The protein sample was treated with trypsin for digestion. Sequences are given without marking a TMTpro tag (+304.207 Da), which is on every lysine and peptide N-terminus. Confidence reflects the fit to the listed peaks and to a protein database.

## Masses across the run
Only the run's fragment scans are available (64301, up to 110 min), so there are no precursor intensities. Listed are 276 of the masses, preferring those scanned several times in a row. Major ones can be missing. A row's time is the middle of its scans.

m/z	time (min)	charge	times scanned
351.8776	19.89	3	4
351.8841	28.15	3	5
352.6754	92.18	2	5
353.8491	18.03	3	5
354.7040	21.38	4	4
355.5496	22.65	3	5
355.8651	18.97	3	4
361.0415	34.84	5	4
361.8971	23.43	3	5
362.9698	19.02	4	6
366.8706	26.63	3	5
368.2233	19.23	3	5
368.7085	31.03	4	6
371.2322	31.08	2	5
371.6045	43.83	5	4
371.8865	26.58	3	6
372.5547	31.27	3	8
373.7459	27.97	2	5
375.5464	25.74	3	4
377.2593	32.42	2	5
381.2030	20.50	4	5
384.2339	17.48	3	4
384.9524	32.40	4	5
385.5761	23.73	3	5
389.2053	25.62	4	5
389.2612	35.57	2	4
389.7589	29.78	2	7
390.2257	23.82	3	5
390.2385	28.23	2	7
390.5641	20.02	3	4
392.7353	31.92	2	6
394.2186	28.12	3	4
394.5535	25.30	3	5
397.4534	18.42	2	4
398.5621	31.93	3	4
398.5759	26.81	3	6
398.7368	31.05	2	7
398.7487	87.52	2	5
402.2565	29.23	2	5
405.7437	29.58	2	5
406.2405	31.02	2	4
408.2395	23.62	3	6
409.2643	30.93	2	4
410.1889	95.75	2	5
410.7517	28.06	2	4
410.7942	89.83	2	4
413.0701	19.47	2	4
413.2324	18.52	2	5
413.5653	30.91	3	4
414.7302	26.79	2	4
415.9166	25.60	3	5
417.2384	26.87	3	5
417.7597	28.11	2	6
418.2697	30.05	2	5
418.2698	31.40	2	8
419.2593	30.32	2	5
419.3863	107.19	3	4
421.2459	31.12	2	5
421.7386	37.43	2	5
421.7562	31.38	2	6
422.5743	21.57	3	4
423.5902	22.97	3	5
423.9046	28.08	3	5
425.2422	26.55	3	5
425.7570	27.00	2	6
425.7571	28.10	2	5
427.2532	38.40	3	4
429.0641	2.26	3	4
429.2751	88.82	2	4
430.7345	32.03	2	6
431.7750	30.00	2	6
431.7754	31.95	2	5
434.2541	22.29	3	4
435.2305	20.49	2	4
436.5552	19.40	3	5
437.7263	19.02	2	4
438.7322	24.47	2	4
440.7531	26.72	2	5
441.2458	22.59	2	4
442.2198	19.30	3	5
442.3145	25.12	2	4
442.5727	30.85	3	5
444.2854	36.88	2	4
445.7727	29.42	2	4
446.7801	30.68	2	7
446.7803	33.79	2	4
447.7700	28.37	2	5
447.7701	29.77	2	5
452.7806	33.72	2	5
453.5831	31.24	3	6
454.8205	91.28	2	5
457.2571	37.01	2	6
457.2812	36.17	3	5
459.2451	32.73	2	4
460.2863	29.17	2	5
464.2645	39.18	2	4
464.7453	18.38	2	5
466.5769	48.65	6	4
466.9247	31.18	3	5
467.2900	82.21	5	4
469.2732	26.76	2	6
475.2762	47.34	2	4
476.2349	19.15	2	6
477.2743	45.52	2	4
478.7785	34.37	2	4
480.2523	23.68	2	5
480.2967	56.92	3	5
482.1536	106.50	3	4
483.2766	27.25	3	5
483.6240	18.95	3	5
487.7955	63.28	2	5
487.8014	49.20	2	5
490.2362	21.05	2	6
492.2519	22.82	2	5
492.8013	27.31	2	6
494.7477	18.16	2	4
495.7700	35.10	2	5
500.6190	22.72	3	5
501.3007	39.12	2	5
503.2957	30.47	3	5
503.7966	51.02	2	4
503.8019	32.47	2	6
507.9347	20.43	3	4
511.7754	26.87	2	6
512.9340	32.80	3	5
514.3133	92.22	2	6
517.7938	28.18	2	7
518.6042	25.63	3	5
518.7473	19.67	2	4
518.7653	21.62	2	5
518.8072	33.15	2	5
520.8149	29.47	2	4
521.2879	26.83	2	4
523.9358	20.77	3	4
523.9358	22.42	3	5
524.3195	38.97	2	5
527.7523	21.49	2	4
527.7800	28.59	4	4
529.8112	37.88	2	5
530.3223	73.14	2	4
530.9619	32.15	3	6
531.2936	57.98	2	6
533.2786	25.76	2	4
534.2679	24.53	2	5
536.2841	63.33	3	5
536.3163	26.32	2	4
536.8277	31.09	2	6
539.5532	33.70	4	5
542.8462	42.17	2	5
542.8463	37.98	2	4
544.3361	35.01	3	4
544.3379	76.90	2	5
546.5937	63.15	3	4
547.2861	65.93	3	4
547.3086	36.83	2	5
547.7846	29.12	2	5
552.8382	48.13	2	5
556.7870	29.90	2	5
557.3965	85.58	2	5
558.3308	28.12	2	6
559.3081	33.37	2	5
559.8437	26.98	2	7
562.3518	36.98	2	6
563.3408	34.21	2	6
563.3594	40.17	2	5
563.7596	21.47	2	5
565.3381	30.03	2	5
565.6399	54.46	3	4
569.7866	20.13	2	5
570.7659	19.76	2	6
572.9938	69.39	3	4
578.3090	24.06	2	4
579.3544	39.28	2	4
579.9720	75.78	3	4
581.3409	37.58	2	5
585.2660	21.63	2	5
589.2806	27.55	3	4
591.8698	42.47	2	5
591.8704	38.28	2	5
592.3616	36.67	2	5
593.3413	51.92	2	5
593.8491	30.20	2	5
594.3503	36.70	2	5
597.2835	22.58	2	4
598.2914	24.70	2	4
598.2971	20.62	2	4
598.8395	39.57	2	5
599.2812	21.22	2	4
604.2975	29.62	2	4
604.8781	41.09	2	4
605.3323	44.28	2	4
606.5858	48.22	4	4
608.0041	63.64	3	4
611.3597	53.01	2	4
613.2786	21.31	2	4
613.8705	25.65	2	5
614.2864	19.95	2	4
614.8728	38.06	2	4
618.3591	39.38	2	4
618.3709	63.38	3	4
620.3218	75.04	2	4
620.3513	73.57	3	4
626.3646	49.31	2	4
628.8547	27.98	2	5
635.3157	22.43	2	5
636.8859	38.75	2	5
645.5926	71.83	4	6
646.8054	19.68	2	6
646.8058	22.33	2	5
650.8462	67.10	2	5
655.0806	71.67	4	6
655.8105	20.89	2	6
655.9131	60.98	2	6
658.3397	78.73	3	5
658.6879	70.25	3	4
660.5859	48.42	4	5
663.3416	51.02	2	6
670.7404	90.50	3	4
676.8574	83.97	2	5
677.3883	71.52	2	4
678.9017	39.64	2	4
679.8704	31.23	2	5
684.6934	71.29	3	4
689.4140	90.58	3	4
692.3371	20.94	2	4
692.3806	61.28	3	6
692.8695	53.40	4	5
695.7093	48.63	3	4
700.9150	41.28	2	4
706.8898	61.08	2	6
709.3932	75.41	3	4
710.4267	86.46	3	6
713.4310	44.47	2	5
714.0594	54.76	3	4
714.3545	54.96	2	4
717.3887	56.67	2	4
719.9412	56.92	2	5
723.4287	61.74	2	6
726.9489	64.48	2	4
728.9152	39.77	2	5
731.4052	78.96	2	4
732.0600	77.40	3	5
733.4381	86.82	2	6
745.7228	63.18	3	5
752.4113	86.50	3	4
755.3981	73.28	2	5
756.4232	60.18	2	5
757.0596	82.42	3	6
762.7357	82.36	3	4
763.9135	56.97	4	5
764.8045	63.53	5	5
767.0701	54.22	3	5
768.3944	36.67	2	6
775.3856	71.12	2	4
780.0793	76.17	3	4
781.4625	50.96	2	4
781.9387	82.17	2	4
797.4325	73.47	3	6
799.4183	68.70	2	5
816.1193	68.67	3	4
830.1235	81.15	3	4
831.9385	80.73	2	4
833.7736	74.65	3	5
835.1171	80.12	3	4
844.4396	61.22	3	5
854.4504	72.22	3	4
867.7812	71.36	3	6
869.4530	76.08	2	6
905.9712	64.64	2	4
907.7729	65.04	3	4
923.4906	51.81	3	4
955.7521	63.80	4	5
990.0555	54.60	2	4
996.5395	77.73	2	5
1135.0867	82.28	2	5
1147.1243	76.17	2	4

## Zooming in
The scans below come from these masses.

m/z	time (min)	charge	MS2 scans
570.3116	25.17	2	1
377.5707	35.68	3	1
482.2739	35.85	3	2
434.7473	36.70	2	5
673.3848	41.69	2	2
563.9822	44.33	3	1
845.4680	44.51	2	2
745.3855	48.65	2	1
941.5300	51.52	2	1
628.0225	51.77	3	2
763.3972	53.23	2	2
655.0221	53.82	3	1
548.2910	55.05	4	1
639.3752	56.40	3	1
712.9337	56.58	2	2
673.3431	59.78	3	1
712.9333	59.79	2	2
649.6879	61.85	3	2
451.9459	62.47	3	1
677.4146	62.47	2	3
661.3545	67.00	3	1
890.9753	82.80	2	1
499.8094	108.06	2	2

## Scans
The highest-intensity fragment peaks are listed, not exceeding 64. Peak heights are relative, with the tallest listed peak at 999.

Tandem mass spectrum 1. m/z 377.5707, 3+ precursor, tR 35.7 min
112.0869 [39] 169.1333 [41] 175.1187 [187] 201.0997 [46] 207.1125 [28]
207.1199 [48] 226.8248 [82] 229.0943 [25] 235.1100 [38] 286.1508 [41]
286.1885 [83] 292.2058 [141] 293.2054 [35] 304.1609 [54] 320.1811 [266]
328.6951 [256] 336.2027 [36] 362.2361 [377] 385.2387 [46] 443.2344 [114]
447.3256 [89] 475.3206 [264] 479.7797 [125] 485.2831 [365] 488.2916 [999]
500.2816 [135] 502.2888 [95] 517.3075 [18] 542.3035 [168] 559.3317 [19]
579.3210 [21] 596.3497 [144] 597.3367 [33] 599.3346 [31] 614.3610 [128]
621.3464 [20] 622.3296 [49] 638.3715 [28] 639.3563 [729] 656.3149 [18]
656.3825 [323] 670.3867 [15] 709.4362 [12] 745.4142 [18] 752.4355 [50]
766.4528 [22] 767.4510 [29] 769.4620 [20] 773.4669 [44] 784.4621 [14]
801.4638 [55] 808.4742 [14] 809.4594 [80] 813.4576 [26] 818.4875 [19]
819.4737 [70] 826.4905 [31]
Identified fragments: y1 +R 175.1187; y2 +E 304.1609; y4 +VR 559.3317; y5 +P 656.3825; y5^2 328.6951; y6 +I 769.4620; y6^2 385.2387; b1 +G 362.2361; b2 +I 475.3206; y2-18 286.1508; y3-17 443.2344; y4-17 542.3035; y5-18 638.3715; y5-17 639.3563; y5-17^2 320.1811; y6-17 752.4355; a2 447.3256; imm R-17 112.0869
Top candidate: GIPVRER (confidence 98%)

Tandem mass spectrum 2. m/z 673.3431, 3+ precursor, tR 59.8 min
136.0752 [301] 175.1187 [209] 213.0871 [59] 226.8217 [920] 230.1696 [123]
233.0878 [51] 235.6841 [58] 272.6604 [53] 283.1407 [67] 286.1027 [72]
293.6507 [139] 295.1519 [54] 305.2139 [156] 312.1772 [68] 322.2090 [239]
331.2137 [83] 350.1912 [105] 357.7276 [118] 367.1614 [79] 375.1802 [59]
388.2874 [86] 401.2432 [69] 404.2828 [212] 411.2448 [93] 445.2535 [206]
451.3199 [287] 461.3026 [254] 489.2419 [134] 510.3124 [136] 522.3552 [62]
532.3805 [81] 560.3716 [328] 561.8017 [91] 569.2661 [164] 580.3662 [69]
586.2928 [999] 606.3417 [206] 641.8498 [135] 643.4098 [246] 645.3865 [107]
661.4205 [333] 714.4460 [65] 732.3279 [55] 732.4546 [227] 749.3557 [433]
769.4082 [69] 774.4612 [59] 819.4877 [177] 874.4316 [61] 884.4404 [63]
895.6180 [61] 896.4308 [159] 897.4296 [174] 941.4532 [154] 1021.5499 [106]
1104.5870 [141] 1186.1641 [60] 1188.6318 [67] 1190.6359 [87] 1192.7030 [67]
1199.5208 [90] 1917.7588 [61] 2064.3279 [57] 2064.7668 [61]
Identified fragments: y1 +R 175.1187; y4 +GQE 489.2419; y5 +P 586.2928; y5^2 293.6507; y6 +Y 749.3557; y6^2 375.1802; y7 +F 896.4308; y10 +SDT 1199.5208; b1 +V 404.2828; b2 +G 461.3026; b3 +V 560.3716; b4 +T 661.4205; b5 +A 732.4546; b6 +S 819.4877; b8 +SD 1021.5499; y5-17 569.2661; y6-17 732.3279; b4-18 643.4098; b5-18 714.4460; b9-18 1104.5870; a3 532.3805; int(PGQ) 283.1407; imm Y 136.0752; tag ion 305.2139; y7 isotope 897.4296
Top candidate: VGVTASSDTFYPGQER (confidence 99%)

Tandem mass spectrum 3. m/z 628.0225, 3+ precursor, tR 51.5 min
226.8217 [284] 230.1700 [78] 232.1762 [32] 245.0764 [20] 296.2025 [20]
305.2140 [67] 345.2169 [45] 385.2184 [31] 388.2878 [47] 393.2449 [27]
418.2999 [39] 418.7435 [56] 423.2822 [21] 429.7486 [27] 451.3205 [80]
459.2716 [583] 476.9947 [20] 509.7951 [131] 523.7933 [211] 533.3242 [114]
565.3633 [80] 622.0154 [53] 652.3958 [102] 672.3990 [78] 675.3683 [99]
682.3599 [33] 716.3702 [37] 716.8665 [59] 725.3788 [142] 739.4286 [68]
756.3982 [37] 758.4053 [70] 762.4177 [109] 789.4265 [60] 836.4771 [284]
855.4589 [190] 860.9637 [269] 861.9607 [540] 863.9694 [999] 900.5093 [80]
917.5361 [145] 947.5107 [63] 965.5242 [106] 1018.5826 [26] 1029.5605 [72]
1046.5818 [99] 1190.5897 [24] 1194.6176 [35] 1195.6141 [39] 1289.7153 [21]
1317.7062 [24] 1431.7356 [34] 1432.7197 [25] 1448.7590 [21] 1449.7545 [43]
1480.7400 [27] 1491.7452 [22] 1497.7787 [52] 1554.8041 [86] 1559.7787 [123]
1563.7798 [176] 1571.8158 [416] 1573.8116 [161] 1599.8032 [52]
Identified fragments: y1 +K 451.3205; y2 +N 565.3633; y3 +S 652.3958; y4 +S 739.4286; y5 +P 836.4771; y5^2 418.7435; y6 +E 965.5242; y9^2 +RLD 675.3683; b1 +L 418.2999; b2 +D 533.3242; b3^2 +R 345.2169; b5 +LD 917.5361; b5^2 459.2716; b6 +E 1046.5818; b6^2 523.7933; b9 +PSS 1317.7062; b10 +N 1431.7356; b10^2 716.3702; y6-18 947.5107; b3-17 672.3990; b4-17^2 393.2449; b5-17 900.5093; b6-17 1029.5605; a6 1018.5826; parent-18^3 622.0154; int(DRL) 385.2184; tag ion 305.2140; b10^2 isotope 716.8665
Top candidate: LDRLDEPSSNK (confidence 99%)

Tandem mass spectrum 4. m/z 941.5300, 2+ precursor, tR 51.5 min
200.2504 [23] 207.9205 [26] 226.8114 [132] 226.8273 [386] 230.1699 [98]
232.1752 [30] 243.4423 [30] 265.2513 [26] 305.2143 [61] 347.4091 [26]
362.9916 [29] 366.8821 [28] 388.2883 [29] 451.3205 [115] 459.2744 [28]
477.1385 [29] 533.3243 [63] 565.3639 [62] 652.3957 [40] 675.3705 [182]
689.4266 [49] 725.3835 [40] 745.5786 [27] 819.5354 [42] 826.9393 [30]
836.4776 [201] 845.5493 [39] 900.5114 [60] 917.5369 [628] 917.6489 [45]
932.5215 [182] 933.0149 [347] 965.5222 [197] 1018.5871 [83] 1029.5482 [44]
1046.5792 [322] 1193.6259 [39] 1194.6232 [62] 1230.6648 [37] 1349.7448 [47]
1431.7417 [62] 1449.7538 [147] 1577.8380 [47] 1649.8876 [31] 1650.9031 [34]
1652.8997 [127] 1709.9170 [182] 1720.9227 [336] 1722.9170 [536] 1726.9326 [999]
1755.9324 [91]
The same neutral mass as scan 3, in a different charge state and at about the same time. Recurring here: that scan's b6, b10, y1, y2, y3, y5, y6 and y9^2.
Identified fragments: y1 +K 451.3205; y2 +N 565.3639; y3 +S 652.3957; y5 +PS 836.4776; y6 +E 965.5222; y8 +LD 1193.6259; y9 +R 1349.7448; y9^2 675.3705; b2 +LD 533.3243; b3 +R 689.4266; b5 +LD 917.5369; b5^2 459.2744; b6 +E 1046.5792; b8 +PS 1230.6648; b10 +SN 1431.7417; b5-17 900.5114; b6-17 1029.5482; a6 1018.5871; parent-18^2 932.5215; parent-17^2 933.0149; tag ion 305.2143
Top candidate: LDRLDEPSSNK (confidence 99%)

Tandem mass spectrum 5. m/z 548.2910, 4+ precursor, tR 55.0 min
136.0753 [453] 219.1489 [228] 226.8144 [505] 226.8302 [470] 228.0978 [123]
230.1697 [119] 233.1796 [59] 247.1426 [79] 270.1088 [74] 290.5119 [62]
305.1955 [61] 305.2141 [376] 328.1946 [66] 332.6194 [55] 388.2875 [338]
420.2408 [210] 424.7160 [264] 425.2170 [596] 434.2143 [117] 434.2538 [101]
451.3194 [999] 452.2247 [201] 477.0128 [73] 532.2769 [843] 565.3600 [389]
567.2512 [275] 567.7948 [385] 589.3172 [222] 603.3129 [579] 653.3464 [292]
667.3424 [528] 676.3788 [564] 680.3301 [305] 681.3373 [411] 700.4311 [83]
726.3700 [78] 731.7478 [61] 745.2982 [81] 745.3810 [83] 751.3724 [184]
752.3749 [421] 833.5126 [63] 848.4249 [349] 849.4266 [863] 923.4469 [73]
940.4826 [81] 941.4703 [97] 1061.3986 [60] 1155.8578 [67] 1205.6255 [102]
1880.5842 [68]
Identified fragments: y1 +K 451.3194; y2 +N 565.3600; b6^2 532.2769; b7^2 +A 567.7948; b8 +A 1205.6255; b8^2 603.3129; b9^2 +Q 667.3424; imm Y 136.0753; tag ion 305.2141
Top candidate: WRDSVDAAQYENK (confidence 99%)

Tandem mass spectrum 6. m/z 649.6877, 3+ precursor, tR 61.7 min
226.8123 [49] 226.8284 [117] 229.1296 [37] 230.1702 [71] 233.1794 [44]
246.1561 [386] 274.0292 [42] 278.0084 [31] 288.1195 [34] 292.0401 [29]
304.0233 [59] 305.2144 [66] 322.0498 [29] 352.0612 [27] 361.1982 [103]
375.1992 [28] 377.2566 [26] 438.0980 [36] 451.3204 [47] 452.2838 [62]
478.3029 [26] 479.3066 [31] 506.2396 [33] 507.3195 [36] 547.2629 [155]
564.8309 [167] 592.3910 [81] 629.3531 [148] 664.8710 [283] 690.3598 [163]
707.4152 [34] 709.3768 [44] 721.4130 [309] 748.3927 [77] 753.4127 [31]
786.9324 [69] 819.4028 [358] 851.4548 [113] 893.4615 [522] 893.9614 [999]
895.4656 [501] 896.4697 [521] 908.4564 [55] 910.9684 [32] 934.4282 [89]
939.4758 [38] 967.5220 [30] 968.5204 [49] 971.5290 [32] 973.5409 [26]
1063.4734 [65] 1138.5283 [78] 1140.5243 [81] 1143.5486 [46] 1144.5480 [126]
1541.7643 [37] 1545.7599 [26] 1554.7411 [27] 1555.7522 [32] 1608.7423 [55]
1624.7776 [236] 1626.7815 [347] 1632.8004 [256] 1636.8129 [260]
Identified fragments: y2 +AR 246.1561; y3 +E 375.1992; y4 +M 506.2396; y6 +AL 690.3598; y7 +E 819.4028; y8 +D 934.4282; y9 +E 1063.4734; y10^2 +K 748.3927; b1 +F 452.2838; b3^2 +KE 507.3195; b4^2 +D 564.8309; b5^2 +E 629.3531; b6^2 +A 664.8710; b7^2 +L 721.4130; b8^2 +M 786.9324; b9^2 +E 851.4548; y2-17 229.1296; tag ion 305.2144
Top candidate: FKEDEALMEAR (confidence 99%)

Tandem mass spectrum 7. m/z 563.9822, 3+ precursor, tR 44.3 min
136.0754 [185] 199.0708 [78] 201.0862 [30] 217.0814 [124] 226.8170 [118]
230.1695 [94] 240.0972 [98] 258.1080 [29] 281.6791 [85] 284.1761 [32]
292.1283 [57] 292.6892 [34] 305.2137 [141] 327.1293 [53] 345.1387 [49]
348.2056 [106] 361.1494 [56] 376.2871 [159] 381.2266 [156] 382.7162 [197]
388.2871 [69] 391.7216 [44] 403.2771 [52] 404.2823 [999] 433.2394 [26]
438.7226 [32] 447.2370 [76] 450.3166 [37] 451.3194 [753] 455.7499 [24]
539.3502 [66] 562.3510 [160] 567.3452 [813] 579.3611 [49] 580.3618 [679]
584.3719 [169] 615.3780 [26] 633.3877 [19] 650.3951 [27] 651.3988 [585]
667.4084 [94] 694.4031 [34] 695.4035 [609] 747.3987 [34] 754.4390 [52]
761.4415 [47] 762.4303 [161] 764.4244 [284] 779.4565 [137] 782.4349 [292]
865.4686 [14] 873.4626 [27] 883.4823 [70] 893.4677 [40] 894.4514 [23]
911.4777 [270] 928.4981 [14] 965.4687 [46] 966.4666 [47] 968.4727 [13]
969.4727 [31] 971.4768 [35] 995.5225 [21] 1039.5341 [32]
Identified fragments: y1 +K 451.3194; y2 +E 580.3618; y3 +A 651.3988; y4 +Q 779.4565; y6 +SE 995.5225; b1 +V 404.2823; b2 +Y 567.3452; b3 +Q 695.4035; b4 +S 782.4349; b5 +E 911.4777; b6 +Q 1039.5341; y2-18 562.3510; y2-18^2 281.6791; y3-18 633.3877; y4-18 761.4415; y4-17 762.4303; y4-18^2 381.2266; b4-18 764.4244; b5-18 893.4677; b5-17 894.4514; a1 376.2871; a2 539.3502; a3 667.4084; a4 754.4390; a5 883.4823; int(SE-18) 199.0708; int(AE) 201.0862; int(SE) 217.0814; int(EQ-18) 240.0972; int(EQ) 258.1080; int(YQ) 292.1283; int(QSE-18) 327.1293; int(QSE) 345.1387; imm Y 136.0754; tag ion 305.2137
Top candidate: VYQSEQAEK (confidence 99%)

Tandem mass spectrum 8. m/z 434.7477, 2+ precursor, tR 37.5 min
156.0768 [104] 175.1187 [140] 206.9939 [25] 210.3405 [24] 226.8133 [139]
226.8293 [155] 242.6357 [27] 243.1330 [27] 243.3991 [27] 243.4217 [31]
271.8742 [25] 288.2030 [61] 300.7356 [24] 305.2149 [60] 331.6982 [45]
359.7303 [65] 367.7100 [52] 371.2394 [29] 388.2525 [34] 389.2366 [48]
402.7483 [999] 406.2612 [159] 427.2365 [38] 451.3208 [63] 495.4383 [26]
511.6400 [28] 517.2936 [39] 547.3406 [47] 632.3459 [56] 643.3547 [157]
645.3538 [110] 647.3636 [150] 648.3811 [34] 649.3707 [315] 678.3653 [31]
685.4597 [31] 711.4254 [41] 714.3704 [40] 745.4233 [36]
Identified fragments: none made
Top candidate: none found

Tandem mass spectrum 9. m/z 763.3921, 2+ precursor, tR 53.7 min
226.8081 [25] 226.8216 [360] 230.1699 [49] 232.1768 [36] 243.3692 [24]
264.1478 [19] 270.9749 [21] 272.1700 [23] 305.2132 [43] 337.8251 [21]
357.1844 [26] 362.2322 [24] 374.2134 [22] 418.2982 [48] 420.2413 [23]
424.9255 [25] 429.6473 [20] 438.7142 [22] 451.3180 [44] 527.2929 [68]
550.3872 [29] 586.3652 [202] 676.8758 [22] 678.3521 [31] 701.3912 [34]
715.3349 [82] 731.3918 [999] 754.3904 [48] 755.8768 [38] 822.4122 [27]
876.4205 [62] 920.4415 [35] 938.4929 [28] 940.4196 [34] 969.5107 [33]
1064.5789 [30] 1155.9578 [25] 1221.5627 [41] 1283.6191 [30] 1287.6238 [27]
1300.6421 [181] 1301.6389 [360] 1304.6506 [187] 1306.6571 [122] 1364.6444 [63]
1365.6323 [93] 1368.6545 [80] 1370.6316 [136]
Identified fragments: y4 374.2134; y6 +LV 586.3652; y7 +D 701.3912; b1 +G 362.2322; b5 678.3521; b7 +M[+15.9949]D 940.4196; y4-17 357.1844; y11-64 969.5107; b7-64 876.4205; parent-64^2 731.3918; parent-18^2 754.3904; tag ion 305.2132
Top candidate: GMGGAM[+15.9949]DLVAGAR (confidence 90%)

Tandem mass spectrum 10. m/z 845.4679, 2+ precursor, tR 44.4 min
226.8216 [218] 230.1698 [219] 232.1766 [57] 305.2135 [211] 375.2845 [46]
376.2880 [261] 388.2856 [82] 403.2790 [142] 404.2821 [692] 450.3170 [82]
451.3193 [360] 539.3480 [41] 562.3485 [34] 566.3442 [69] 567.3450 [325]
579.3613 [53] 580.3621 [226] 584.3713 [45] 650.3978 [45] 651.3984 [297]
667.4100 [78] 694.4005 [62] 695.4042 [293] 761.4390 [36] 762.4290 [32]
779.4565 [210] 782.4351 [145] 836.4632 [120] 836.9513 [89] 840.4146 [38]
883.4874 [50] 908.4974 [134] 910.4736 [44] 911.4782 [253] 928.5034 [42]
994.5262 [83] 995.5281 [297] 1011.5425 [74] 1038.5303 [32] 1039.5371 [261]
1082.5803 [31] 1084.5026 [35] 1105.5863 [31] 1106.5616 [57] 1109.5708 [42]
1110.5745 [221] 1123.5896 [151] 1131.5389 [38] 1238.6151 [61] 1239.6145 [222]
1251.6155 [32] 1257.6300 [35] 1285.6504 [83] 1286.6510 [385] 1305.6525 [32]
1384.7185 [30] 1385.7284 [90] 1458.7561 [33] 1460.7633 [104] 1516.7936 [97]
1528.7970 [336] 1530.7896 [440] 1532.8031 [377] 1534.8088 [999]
The same neutral mass as scan 7, at another charge and at about the same time. Shared peaks include that scan's b4, b5, b6, y1, y2, y3, y4 and y6.
Identified fragments: y1 +K 451.3193; y2 +E 580.3621; y3 +A 651.3984; y4 +Q 779.4565; y5 +E 908.4974; y6 +S 995.5281; y7 +Q 1123.5896; y8 +Y 1286.6510; b1 +V 404.2821; b2 +Y 567.3450; b3 +Q 695.4042; b4 +S 782.4351; b5 +E 911.4782; b6 +Q 1039.5371; b7 +A 1110.5745; b8 +E 1239.6145; y2-18 562.3485; y4-18 761.4390; y4-17 762.4290; y7-18 1105.5863; y7-17 1106.5616; a1 376.2880; a2 539.3480; a3 667.4100; a5 883.4874; a6 1011.5425; a7 1082.5803; parent-18^2 836.4632; parent-17^2 836.9513; tag ion 305.2135
Top candidate: VYQSEQAEK (confidence 99%)

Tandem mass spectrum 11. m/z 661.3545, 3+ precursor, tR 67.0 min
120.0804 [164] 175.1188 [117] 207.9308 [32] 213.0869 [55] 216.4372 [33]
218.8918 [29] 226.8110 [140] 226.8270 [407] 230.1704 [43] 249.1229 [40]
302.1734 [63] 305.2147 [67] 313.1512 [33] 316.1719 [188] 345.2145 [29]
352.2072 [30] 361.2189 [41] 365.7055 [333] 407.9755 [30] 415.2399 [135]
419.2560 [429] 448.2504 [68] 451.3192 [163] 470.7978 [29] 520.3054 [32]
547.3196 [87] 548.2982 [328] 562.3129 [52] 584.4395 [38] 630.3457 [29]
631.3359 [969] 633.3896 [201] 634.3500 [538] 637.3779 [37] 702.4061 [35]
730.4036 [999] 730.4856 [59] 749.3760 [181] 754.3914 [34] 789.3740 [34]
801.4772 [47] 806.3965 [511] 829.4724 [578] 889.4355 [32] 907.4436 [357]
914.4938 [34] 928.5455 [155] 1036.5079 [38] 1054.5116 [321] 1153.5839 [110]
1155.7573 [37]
Identified fragments: y1 +R 175.1188; y3 +SV 361.2189; y4 +S 448.2504; y5 +V 547.3196; y6 +S 634.3500; y7 +N[+0.9840] 749.3760; y8 +G 806.3965; y9 +T 907.4436; y10 +F 1054.5116; y11 +V 1153.5839; b1 +N 419.2560; b3 +PD 631.3359; b4 +V 730.4036; b5 +V 829.4724; b6 +V 928.5455; y8-17 789.3740; y9-18 889.4355; y10-18 1036.5079; a4 702.4061; a5 801.4772; int(PD) 213.0869; int(FT) 249.1229; imm F 120.0804; tag ion 305.2147
Top candidate: NPDVVVFTGN[+0.9840]SVSSVR (confidence 99%)

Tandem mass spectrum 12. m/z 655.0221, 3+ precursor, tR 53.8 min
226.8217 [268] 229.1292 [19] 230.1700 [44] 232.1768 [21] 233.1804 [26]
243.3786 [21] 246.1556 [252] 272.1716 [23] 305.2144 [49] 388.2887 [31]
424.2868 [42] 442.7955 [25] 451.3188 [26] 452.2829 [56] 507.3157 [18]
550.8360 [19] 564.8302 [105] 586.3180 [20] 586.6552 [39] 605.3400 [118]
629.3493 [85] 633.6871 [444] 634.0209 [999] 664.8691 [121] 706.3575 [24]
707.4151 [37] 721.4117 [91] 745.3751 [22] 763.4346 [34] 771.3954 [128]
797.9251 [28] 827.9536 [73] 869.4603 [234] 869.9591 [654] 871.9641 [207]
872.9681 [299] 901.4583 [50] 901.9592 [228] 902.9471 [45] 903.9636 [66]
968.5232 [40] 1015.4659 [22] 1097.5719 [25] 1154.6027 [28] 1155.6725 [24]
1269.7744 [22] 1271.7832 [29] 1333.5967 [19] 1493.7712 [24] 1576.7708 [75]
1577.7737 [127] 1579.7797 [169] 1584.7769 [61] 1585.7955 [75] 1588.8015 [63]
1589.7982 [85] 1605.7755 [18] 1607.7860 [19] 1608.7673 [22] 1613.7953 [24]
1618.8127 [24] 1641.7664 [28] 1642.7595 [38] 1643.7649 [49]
Compared with scan 6, this peptide measures about 16.00 Da heavier. The peaks in common include scan 6's b1, b3^2, b4^2, b5^2, b6^2, b7^2 and y2. Moved by the same mass: scan 6's y6 to 706.3575.
Identified fragments: y2 +AR 246.1556; y6 706.3575; b1 +F 452.2829; b2^2 +K 442.7955; b3^2 +E 507.3157; b4^2 +D 564.8302; b5^2 +E 629.3493; b6^2 +A 664.8691; b7^2 +L 721.4117; y2-17 229.1292; y7-64 771.3954; y9-64 1015.4659; a1 424.2868; parent-64^3 633.6871; tag ion 305.2144; parent-64^3 isotope 634.0209
Top candidate: FKEDEALM[+15.9949]EAR (confidence 90%)

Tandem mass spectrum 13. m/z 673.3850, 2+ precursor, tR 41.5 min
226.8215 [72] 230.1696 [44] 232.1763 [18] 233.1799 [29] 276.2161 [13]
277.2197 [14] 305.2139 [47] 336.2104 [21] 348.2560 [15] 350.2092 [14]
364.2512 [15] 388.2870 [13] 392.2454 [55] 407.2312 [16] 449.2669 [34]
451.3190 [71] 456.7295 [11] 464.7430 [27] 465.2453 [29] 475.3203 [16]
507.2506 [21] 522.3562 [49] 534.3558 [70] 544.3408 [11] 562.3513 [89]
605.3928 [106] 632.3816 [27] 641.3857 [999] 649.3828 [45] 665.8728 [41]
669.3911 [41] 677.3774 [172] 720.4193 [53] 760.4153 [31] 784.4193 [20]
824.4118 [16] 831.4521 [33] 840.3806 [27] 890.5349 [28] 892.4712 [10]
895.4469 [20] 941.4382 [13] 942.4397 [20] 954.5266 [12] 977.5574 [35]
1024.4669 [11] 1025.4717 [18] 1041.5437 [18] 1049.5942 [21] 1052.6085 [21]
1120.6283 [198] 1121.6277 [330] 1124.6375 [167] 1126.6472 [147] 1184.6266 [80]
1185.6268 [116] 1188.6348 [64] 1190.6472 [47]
Identified fragments: y1 +K 451.3190; y2 +A 522.3562; y3 +M[+15.9949] 669.3911; y4 +D 784.4193; y6 +GI 954.5266; b1 +S 392.2454; b2 +G 449.2669; b3 +I 562.3513; b4 +D 677.3774; b5 +M[+15.9949] 824.4118; b6 +A 895.4469; y3-64 605.3928; y4-64 720.4193; b3-18 544.3408; b5-64 760.4153; b6-64 831.4521; a1 364.2512; a3 534.3558; a4 649.3828; parent-64^2 641.3857; tag ion 305.2139
Top candidate: SGIDM[+15.9949]AK (confidence 99%)

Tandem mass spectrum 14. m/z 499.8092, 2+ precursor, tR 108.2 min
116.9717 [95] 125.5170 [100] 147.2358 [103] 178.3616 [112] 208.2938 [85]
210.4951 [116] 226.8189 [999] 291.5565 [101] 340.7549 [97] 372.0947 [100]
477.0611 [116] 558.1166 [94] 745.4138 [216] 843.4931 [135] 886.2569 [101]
Identified fragments: none made
Top candidate: unknown

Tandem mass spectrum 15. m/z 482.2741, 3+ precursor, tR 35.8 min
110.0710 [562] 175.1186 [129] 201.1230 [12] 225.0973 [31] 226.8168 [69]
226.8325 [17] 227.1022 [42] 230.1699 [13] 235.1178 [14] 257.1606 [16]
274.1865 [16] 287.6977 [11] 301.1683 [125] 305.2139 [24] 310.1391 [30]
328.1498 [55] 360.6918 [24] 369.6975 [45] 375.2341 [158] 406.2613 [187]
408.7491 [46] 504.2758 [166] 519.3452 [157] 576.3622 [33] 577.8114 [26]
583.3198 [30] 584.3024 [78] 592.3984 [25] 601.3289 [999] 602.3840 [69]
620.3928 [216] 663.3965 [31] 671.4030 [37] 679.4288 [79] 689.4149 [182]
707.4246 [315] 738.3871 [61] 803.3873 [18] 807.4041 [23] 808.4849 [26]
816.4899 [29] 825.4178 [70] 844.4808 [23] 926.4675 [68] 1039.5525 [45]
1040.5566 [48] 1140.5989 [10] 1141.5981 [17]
Identified fragments: y1 +R 175.1186; y2 +V 274.1865; y3 +T 375.2341; y4 +E 504.2758; y5 +P 601.3289; y5^2 301.1683; y6 +H 738.3871; y6^2 369.6975; y7 +S 825.4178; y8 +T 926.4675; y9 +L 1039.5525; b1 +T 406.2613; b2 +L 519.3452; b3 +T 620.3928; b4 +S 707.4246; b5 +H 844.4808; y2-17 257.1606; y5-18 583.3198; y5-17 584.3024; y6-18^2 360.6918; y7-18 807.4041; b3-18 602.3840; b4-18 689.4149; a3 592.3984; a4 679.4288; a5 816.4899; int(TV) 201.1230; int(SH) 225.0973; int(PE) 227.1022; int(HP) 235.1178; int(PET-18) 310.1391; int(PET) 328.1498; imm H 110.0710; tag ion 305.2139; y9 isotope 1040.5566
Top candidate: TLTSHPETVR (confidence 99%)

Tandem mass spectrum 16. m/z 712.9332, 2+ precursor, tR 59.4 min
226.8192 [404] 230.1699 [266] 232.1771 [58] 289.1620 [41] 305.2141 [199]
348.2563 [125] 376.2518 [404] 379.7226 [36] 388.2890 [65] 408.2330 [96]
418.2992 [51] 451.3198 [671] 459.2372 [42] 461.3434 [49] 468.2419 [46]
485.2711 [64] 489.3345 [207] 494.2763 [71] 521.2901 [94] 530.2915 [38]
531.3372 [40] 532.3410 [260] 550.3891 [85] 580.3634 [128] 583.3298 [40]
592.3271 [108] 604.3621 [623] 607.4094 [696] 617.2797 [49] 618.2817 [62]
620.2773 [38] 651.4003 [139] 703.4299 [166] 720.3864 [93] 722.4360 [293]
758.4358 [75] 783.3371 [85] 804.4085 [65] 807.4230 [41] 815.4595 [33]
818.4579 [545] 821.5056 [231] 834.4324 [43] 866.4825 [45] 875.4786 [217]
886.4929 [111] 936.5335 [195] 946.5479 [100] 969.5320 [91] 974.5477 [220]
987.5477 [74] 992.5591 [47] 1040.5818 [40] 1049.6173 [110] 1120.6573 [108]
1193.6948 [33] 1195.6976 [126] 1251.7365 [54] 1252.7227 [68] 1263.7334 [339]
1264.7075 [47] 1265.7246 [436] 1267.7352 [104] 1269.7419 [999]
Identified fragments: y1 +K 451.3198; y2 +V 550.3891; y3 +G 607.4094; y4 +N[+0.9840] 722.4360; y5 +V 821.5056; y6 +D 936.5335; y7 +I 1049.6173; b1 +A 376.2518; b2 +I 489.3345; b3 +D 604.3621; b4 +V 703.4299; b5 +N[+0.9840] 818.4579; b6 +G 875.4786; b7 +V 974.5477; a1 348.2563; a2 461.3434; a7 946.5479; tag ion 305.2141
Top candidate: AIDVN[+0.9840]GVK (confidence 99%)

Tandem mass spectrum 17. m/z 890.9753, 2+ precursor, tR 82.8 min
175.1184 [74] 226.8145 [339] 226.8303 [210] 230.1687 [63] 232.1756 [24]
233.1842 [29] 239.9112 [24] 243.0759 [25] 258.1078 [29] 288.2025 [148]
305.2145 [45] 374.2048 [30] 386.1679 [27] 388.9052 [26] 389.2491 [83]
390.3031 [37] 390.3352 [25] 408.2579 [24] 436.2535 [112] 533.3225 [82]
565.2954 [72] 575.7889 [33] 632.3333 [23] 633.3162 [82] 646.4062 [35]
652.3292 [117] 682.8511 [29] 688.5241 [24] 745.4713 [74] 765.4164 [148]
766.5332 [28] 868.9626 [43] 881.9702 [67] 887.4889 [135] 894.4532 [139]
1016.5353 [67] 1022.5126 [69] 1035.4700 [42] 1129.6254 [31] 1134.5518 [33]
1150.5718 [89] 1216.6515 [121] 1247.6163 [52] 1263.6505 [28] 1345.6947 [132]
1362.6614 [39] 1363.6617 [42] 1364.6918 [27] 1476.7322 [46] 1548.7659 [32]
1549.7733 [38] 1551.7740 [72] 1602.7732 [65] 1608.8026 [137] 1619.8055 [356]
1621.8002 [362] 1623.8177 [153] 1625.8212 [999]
Identified fragments: y1 +R 175.1184; y2 +L 288.2025; y7 887.4889; y8 +E 1016.5353; y9 +I 1129.6254; y10 +S 1216.6515; y11 +E 1345.6947; b1 +M 436.2535; b2 +E 565.2954; b3 +S 652.3292; b4 +I 765.4164; b5 +E 894.4532; b6 +Q 1022.5126; b7 +Q 1150.5718; b8 +L 1263.6505; b9 +T 1364.6918; a1 408.2579; parent-18^2 881.9702; int(EQQ) 386.1679; tag ion 305.2145
Top candidate: MESIEQQLTELR (confidence 99%)

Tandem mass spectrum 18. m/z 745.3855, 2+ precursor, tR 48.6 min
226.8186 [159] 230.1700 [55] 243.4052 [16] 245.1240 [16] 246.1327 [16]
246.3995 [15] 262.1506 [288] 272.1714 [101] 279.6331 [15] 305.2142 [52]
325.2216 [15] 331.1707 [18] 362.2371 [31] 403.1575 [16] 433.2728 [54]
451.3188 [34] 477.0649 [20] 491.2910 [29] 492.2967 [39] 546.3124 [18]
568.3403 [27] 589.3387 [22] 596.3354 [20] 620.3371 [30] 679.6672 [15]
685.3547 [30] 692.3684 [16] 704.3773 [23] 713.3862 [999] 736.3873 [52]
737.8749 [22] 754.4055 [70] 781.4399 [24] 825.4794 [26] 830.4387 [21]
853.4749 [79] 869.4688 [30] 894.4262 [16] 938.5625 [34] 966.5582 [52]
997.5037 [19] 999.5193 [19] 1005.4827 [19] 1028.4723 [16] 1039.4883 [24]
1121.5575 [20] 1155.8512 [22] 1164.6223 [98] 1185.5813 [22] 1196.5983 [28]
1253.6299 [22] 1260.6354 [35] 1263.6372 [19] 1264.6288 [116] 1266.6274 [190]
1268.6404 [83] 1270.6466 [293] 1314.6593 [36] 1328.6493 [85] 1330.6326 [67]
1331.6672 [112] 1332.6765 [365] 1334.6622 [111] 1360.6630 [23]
Identified fragments: y2 +SR 262.1506; y8 894.4262; b1 +G 362.2371; b2 +A 433.2728; b3 +Y 596.3354; b5 +GT 754.4055; b6 +V 853.4749; b7 +I 966.5582; y2-17 245.1240; y8-64 830.4387; y9-18 1039.4883; b9-64 1164.6223; a3 568.3403; a6 825.4794; a7 938.5625; parent-64^2 713.3862; parent-18^2 736.3873; tag ion 305.2142
Top candidate: GAYGTVIM[+15.9949]DSR (confidence 99%)

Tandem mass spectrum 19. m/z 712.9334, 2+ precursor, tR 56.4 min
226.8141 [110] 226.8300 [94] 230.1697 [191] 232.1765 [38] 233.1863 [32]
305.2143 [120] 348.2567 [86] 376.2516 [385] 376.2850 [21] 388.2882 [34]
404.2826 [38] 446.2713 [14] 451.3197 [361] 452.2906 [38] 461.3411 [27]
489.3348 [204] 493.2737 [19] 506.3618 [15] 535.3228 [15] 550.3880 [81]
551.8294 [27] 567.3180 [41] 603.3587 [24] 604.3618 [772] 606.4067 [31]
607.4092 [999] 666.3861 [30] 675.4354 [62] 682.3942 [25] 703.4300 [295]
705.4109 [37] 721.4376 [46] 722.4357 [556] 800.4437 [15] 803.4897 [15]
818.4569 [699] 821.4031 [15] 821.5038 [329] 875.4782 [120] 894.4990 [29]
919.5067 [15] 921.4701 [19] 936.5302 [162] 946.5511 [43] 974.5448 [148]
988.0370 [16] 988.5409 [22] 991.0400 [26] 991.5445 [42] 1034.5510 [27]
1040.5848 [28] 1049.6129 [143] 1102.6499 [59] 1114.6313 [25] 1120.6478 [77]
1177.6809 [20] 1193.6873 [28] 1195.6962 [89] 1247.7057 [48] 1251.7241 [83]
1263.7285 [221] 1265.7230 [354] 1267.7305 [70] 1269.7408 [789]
Same precursor as scan 16, but 3 min earlier. Shared peaks include scan 16's b7, y1, y2, y3, y4, y5, y6 and y7.
Identified fragments: y1 +K 451.3197; y2 +V 550.3880; y3 +G 607.4092; y4 +N[+0.9840] 722.4357; y5 +V 821.5038; y6 +D 936.5302; y7 +I 1049.6129; b1 +A 376.2516; b2 +I 489.3348; b3 +D 604.3618; b4 +V 703.4300; b5 +N[+0.9840] 818.4569; b6 +G 875.4782; b7 +V 974.5448; y4-17 705.4109; y6-17 919.5067; b5-18 800.4437; a1 348.2567; a2 461.3411; a4 675.4354; a7 946.5511; tag ion 305.2143
Top candidate: AIDVN[+0.9840]GVK (confidence 99%)

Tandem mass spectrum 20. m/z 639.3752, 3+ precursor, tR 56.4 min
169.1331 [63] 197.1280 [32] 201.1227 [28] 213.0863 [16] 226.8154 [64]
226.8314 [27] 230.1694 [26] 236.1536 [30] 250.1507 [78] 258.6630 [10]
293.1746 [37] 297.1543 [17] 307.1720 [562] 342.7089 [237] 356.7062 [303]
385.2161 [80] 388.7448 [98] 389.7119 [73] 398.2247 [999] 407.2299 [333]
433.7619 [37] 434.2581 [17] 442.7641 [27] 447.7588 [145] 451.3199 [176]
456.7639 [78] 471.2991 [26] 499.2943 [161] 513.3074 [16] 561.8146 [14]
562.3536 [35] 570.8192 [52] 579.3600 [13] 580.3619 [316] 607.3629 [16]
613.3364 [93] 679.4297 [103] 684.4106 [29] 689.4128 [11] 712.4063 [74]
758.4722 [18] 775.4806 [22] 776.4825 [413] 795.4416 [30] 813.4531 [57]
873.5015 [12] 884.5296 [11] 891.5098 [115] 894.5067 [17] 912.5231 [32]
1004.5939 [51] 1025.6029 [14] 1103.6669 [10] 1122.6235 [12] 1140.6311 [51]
Identified fragments: y1 +K 451.3199; y2 +E 580.3619; y3 +V 679.4297; y4 +P 776.4825; y4^2 388.7448; y5 +D 891.5098; y6 +I 1004.5939; y7 +V 1103.6669; b2 +GH 499.2943; b2^2 250.1507; b3 +N 613.3364; b3^2 307.1720; b4 +V 712.4063; b4^2 356.7062; b5 +T 813.4531; b5^2 407.2299; b6 +V 912.5231; b6^2 456.7639; b7 +I 1025.6029; b7^2 513.3074; b8 +D 1140.6311; b8^2 570.8192; y2-18 562.3536; y4-18 758.4722; y5-18 873.5015; b5-18 795.4416; b5-18^2 398.2247; b6-18 894.5067; b6-18^2 447.7588; b8-18 1122.6235; b8-18^2 561.8146; a2 471.2991; a4 684.4106; a6 884.5296; int(PV-28) 169.1331; int(PV) 197.1280; int(VT) 201.1227; int(DP) 213.0863
Top candidate: GHNVTVIDPVEK (confidence 99%)

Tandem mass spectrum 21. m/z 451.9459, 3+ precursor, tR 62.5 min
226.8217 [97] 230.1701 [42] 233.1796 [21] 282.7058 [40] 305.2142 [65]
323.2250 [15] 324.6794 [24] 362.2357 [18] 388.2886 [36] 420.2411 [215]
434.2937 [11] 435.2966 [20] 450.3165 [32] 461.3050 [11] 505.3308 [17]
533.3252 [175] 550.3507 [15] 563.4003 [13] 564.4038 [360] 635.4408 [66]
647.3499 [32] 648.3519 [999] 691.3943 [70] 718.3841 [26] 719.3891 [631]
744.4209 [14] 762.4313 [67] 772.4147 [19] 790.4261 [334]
Identified fragments: y2 +IK 564.4038; y2^2 282.7058; y3 +A 635.4408; b1 +D 420.2411; b2 +L 533.3252; b3 +D 648.3519; b4 +A 719.3891; b5 +A 790.4261; y1-17 434.2937; b5-18 772.4147; a2 505.3308; a4 691.3943; a5 762.4313; tag ion 305.2142
Top candidate: DLDAAIK (confidence 80%); else DLDAALK (confidence 15%)
The sequence fits with Ile and with Leu.

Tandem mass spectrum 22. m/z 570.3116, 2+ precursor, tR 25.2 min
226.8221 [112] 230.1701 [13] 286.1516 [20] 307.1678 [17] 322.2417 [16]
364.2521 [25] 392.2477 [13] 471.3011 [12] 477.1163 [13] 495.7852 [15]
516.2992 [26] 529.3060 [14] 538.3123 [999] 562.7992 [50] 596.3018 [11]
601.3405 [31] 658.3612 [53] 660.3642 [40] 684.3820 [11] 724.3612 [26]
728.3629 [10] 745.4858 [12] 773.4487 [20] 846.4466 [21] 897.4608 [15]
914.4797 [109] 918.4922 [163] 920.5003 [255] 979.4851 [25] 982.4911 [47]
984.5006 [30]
Identified fragments: y5 601.3405; b1 +S 392.2477; b3 +M[+15.9949]G 596.3018; b4 +Q 724.3612; y2-17 286.1516; y6-64 684.3820; b4-64 660.3642; b5-64 773.4487; a1 364.2521; parent-64^2 538.3123
Top candidate: SM[+15.9949]GQIQR (confidence 80%); else SM[+15.9949]GQLQR (confidence 10%)
The sequence fits with Ile and with Leu.

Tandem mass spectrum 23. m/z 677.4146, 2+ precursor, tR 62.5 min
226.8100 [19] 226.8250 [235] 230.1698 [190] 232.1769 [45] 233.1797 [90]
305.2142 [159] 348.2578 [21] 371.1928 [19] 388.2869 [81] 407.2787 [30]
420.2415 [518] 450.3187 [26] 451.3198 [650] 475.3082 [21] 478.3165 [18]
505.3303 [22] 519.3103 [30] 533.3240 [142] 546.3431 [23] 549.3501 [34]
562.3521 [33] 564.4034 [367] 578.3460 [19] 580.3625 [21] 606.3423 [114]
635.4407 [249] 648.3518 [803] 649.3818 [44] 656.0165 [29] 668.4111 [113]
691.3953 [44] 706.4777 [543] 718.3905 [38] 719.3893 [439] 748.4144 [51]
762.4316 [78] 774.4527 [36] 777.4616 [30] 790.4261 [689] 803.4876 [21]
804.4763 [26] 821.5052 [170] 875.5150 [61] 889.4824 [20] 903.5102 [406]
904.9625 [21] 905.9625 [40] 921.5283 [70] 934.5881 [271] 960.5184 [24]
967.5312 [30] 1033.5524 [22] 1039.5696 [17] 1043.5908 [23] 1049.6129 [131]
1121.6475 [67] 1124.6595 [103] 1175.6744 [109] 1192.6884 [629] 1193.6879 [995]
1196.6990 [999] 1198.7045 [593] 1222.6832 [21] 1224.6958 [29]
Identified fragments: y1 +K 451.3198; y2 +I 564.4034; y3 +A 635.4407; y4 +A 706.4777; y5 +D 821.5052; y6 +L 934.5881; b1 +D 420.2415; b2 +L 533.3240; b3 +D 648.3518; b4 +A 719.3893; b5 +A 790.4261; b6 +I 903.5102; y5-18 803.4876; y5-17 804.4763; a2 505.3303; a4 691.3953; a5 762.4316; a6 875.5150; parent-18^2 668.4111; int(LDAA) 371.1928; tag ion 305.2142
Top candidate: DLDAAIK (confidence 80%); else DLDAALK (confidence 15%)
The sequence fits with Ile and with Leu.

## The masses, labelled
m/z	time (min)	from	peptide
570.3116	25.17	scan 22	SM[+15.9949]GQIQR (I or L uncertain)
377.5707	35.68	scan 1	GIPVRER
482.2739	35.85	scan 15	TLTSHPETVR
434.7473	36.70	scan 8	unassigned
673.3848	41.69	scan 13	SGIDM[+15.9949]AK
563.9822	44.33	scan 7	VYQSEQAEK
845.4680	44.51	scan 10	VYQSEQAEK
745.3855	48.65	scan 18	GAYGTVIM[+15.9949]DSR
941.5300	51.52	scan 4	LDRLDEPSSNK
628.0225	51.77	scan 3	LDRLDEPSSNK
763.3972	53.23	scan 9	GMGGAM[+15.9949]DLVAGAR
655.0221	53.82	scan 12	FKEDEALM[+15.9949]EAR
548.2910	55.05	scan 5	WRDSVDAAQYENK
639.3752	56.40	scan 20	GHNVTVIDPVEK
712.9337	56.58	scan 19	AIDVN[+0.9840]GVK
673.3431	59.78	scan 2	VGVTASSDTFYPGQER
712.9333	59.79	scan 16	AIDVN[+0.9840]GVK
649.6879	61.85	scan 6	FKEDEALMEAR
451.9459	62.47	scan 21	DLDAAIK (I or L uncertain)
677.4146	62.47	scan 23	DLDAAIK (I or L uncertain)
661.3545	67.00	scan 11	NPDVVVFTGN[+0.9840]SVSSVR
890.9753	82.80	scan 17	MESIEQQLTELR
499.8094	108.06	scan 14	unassigned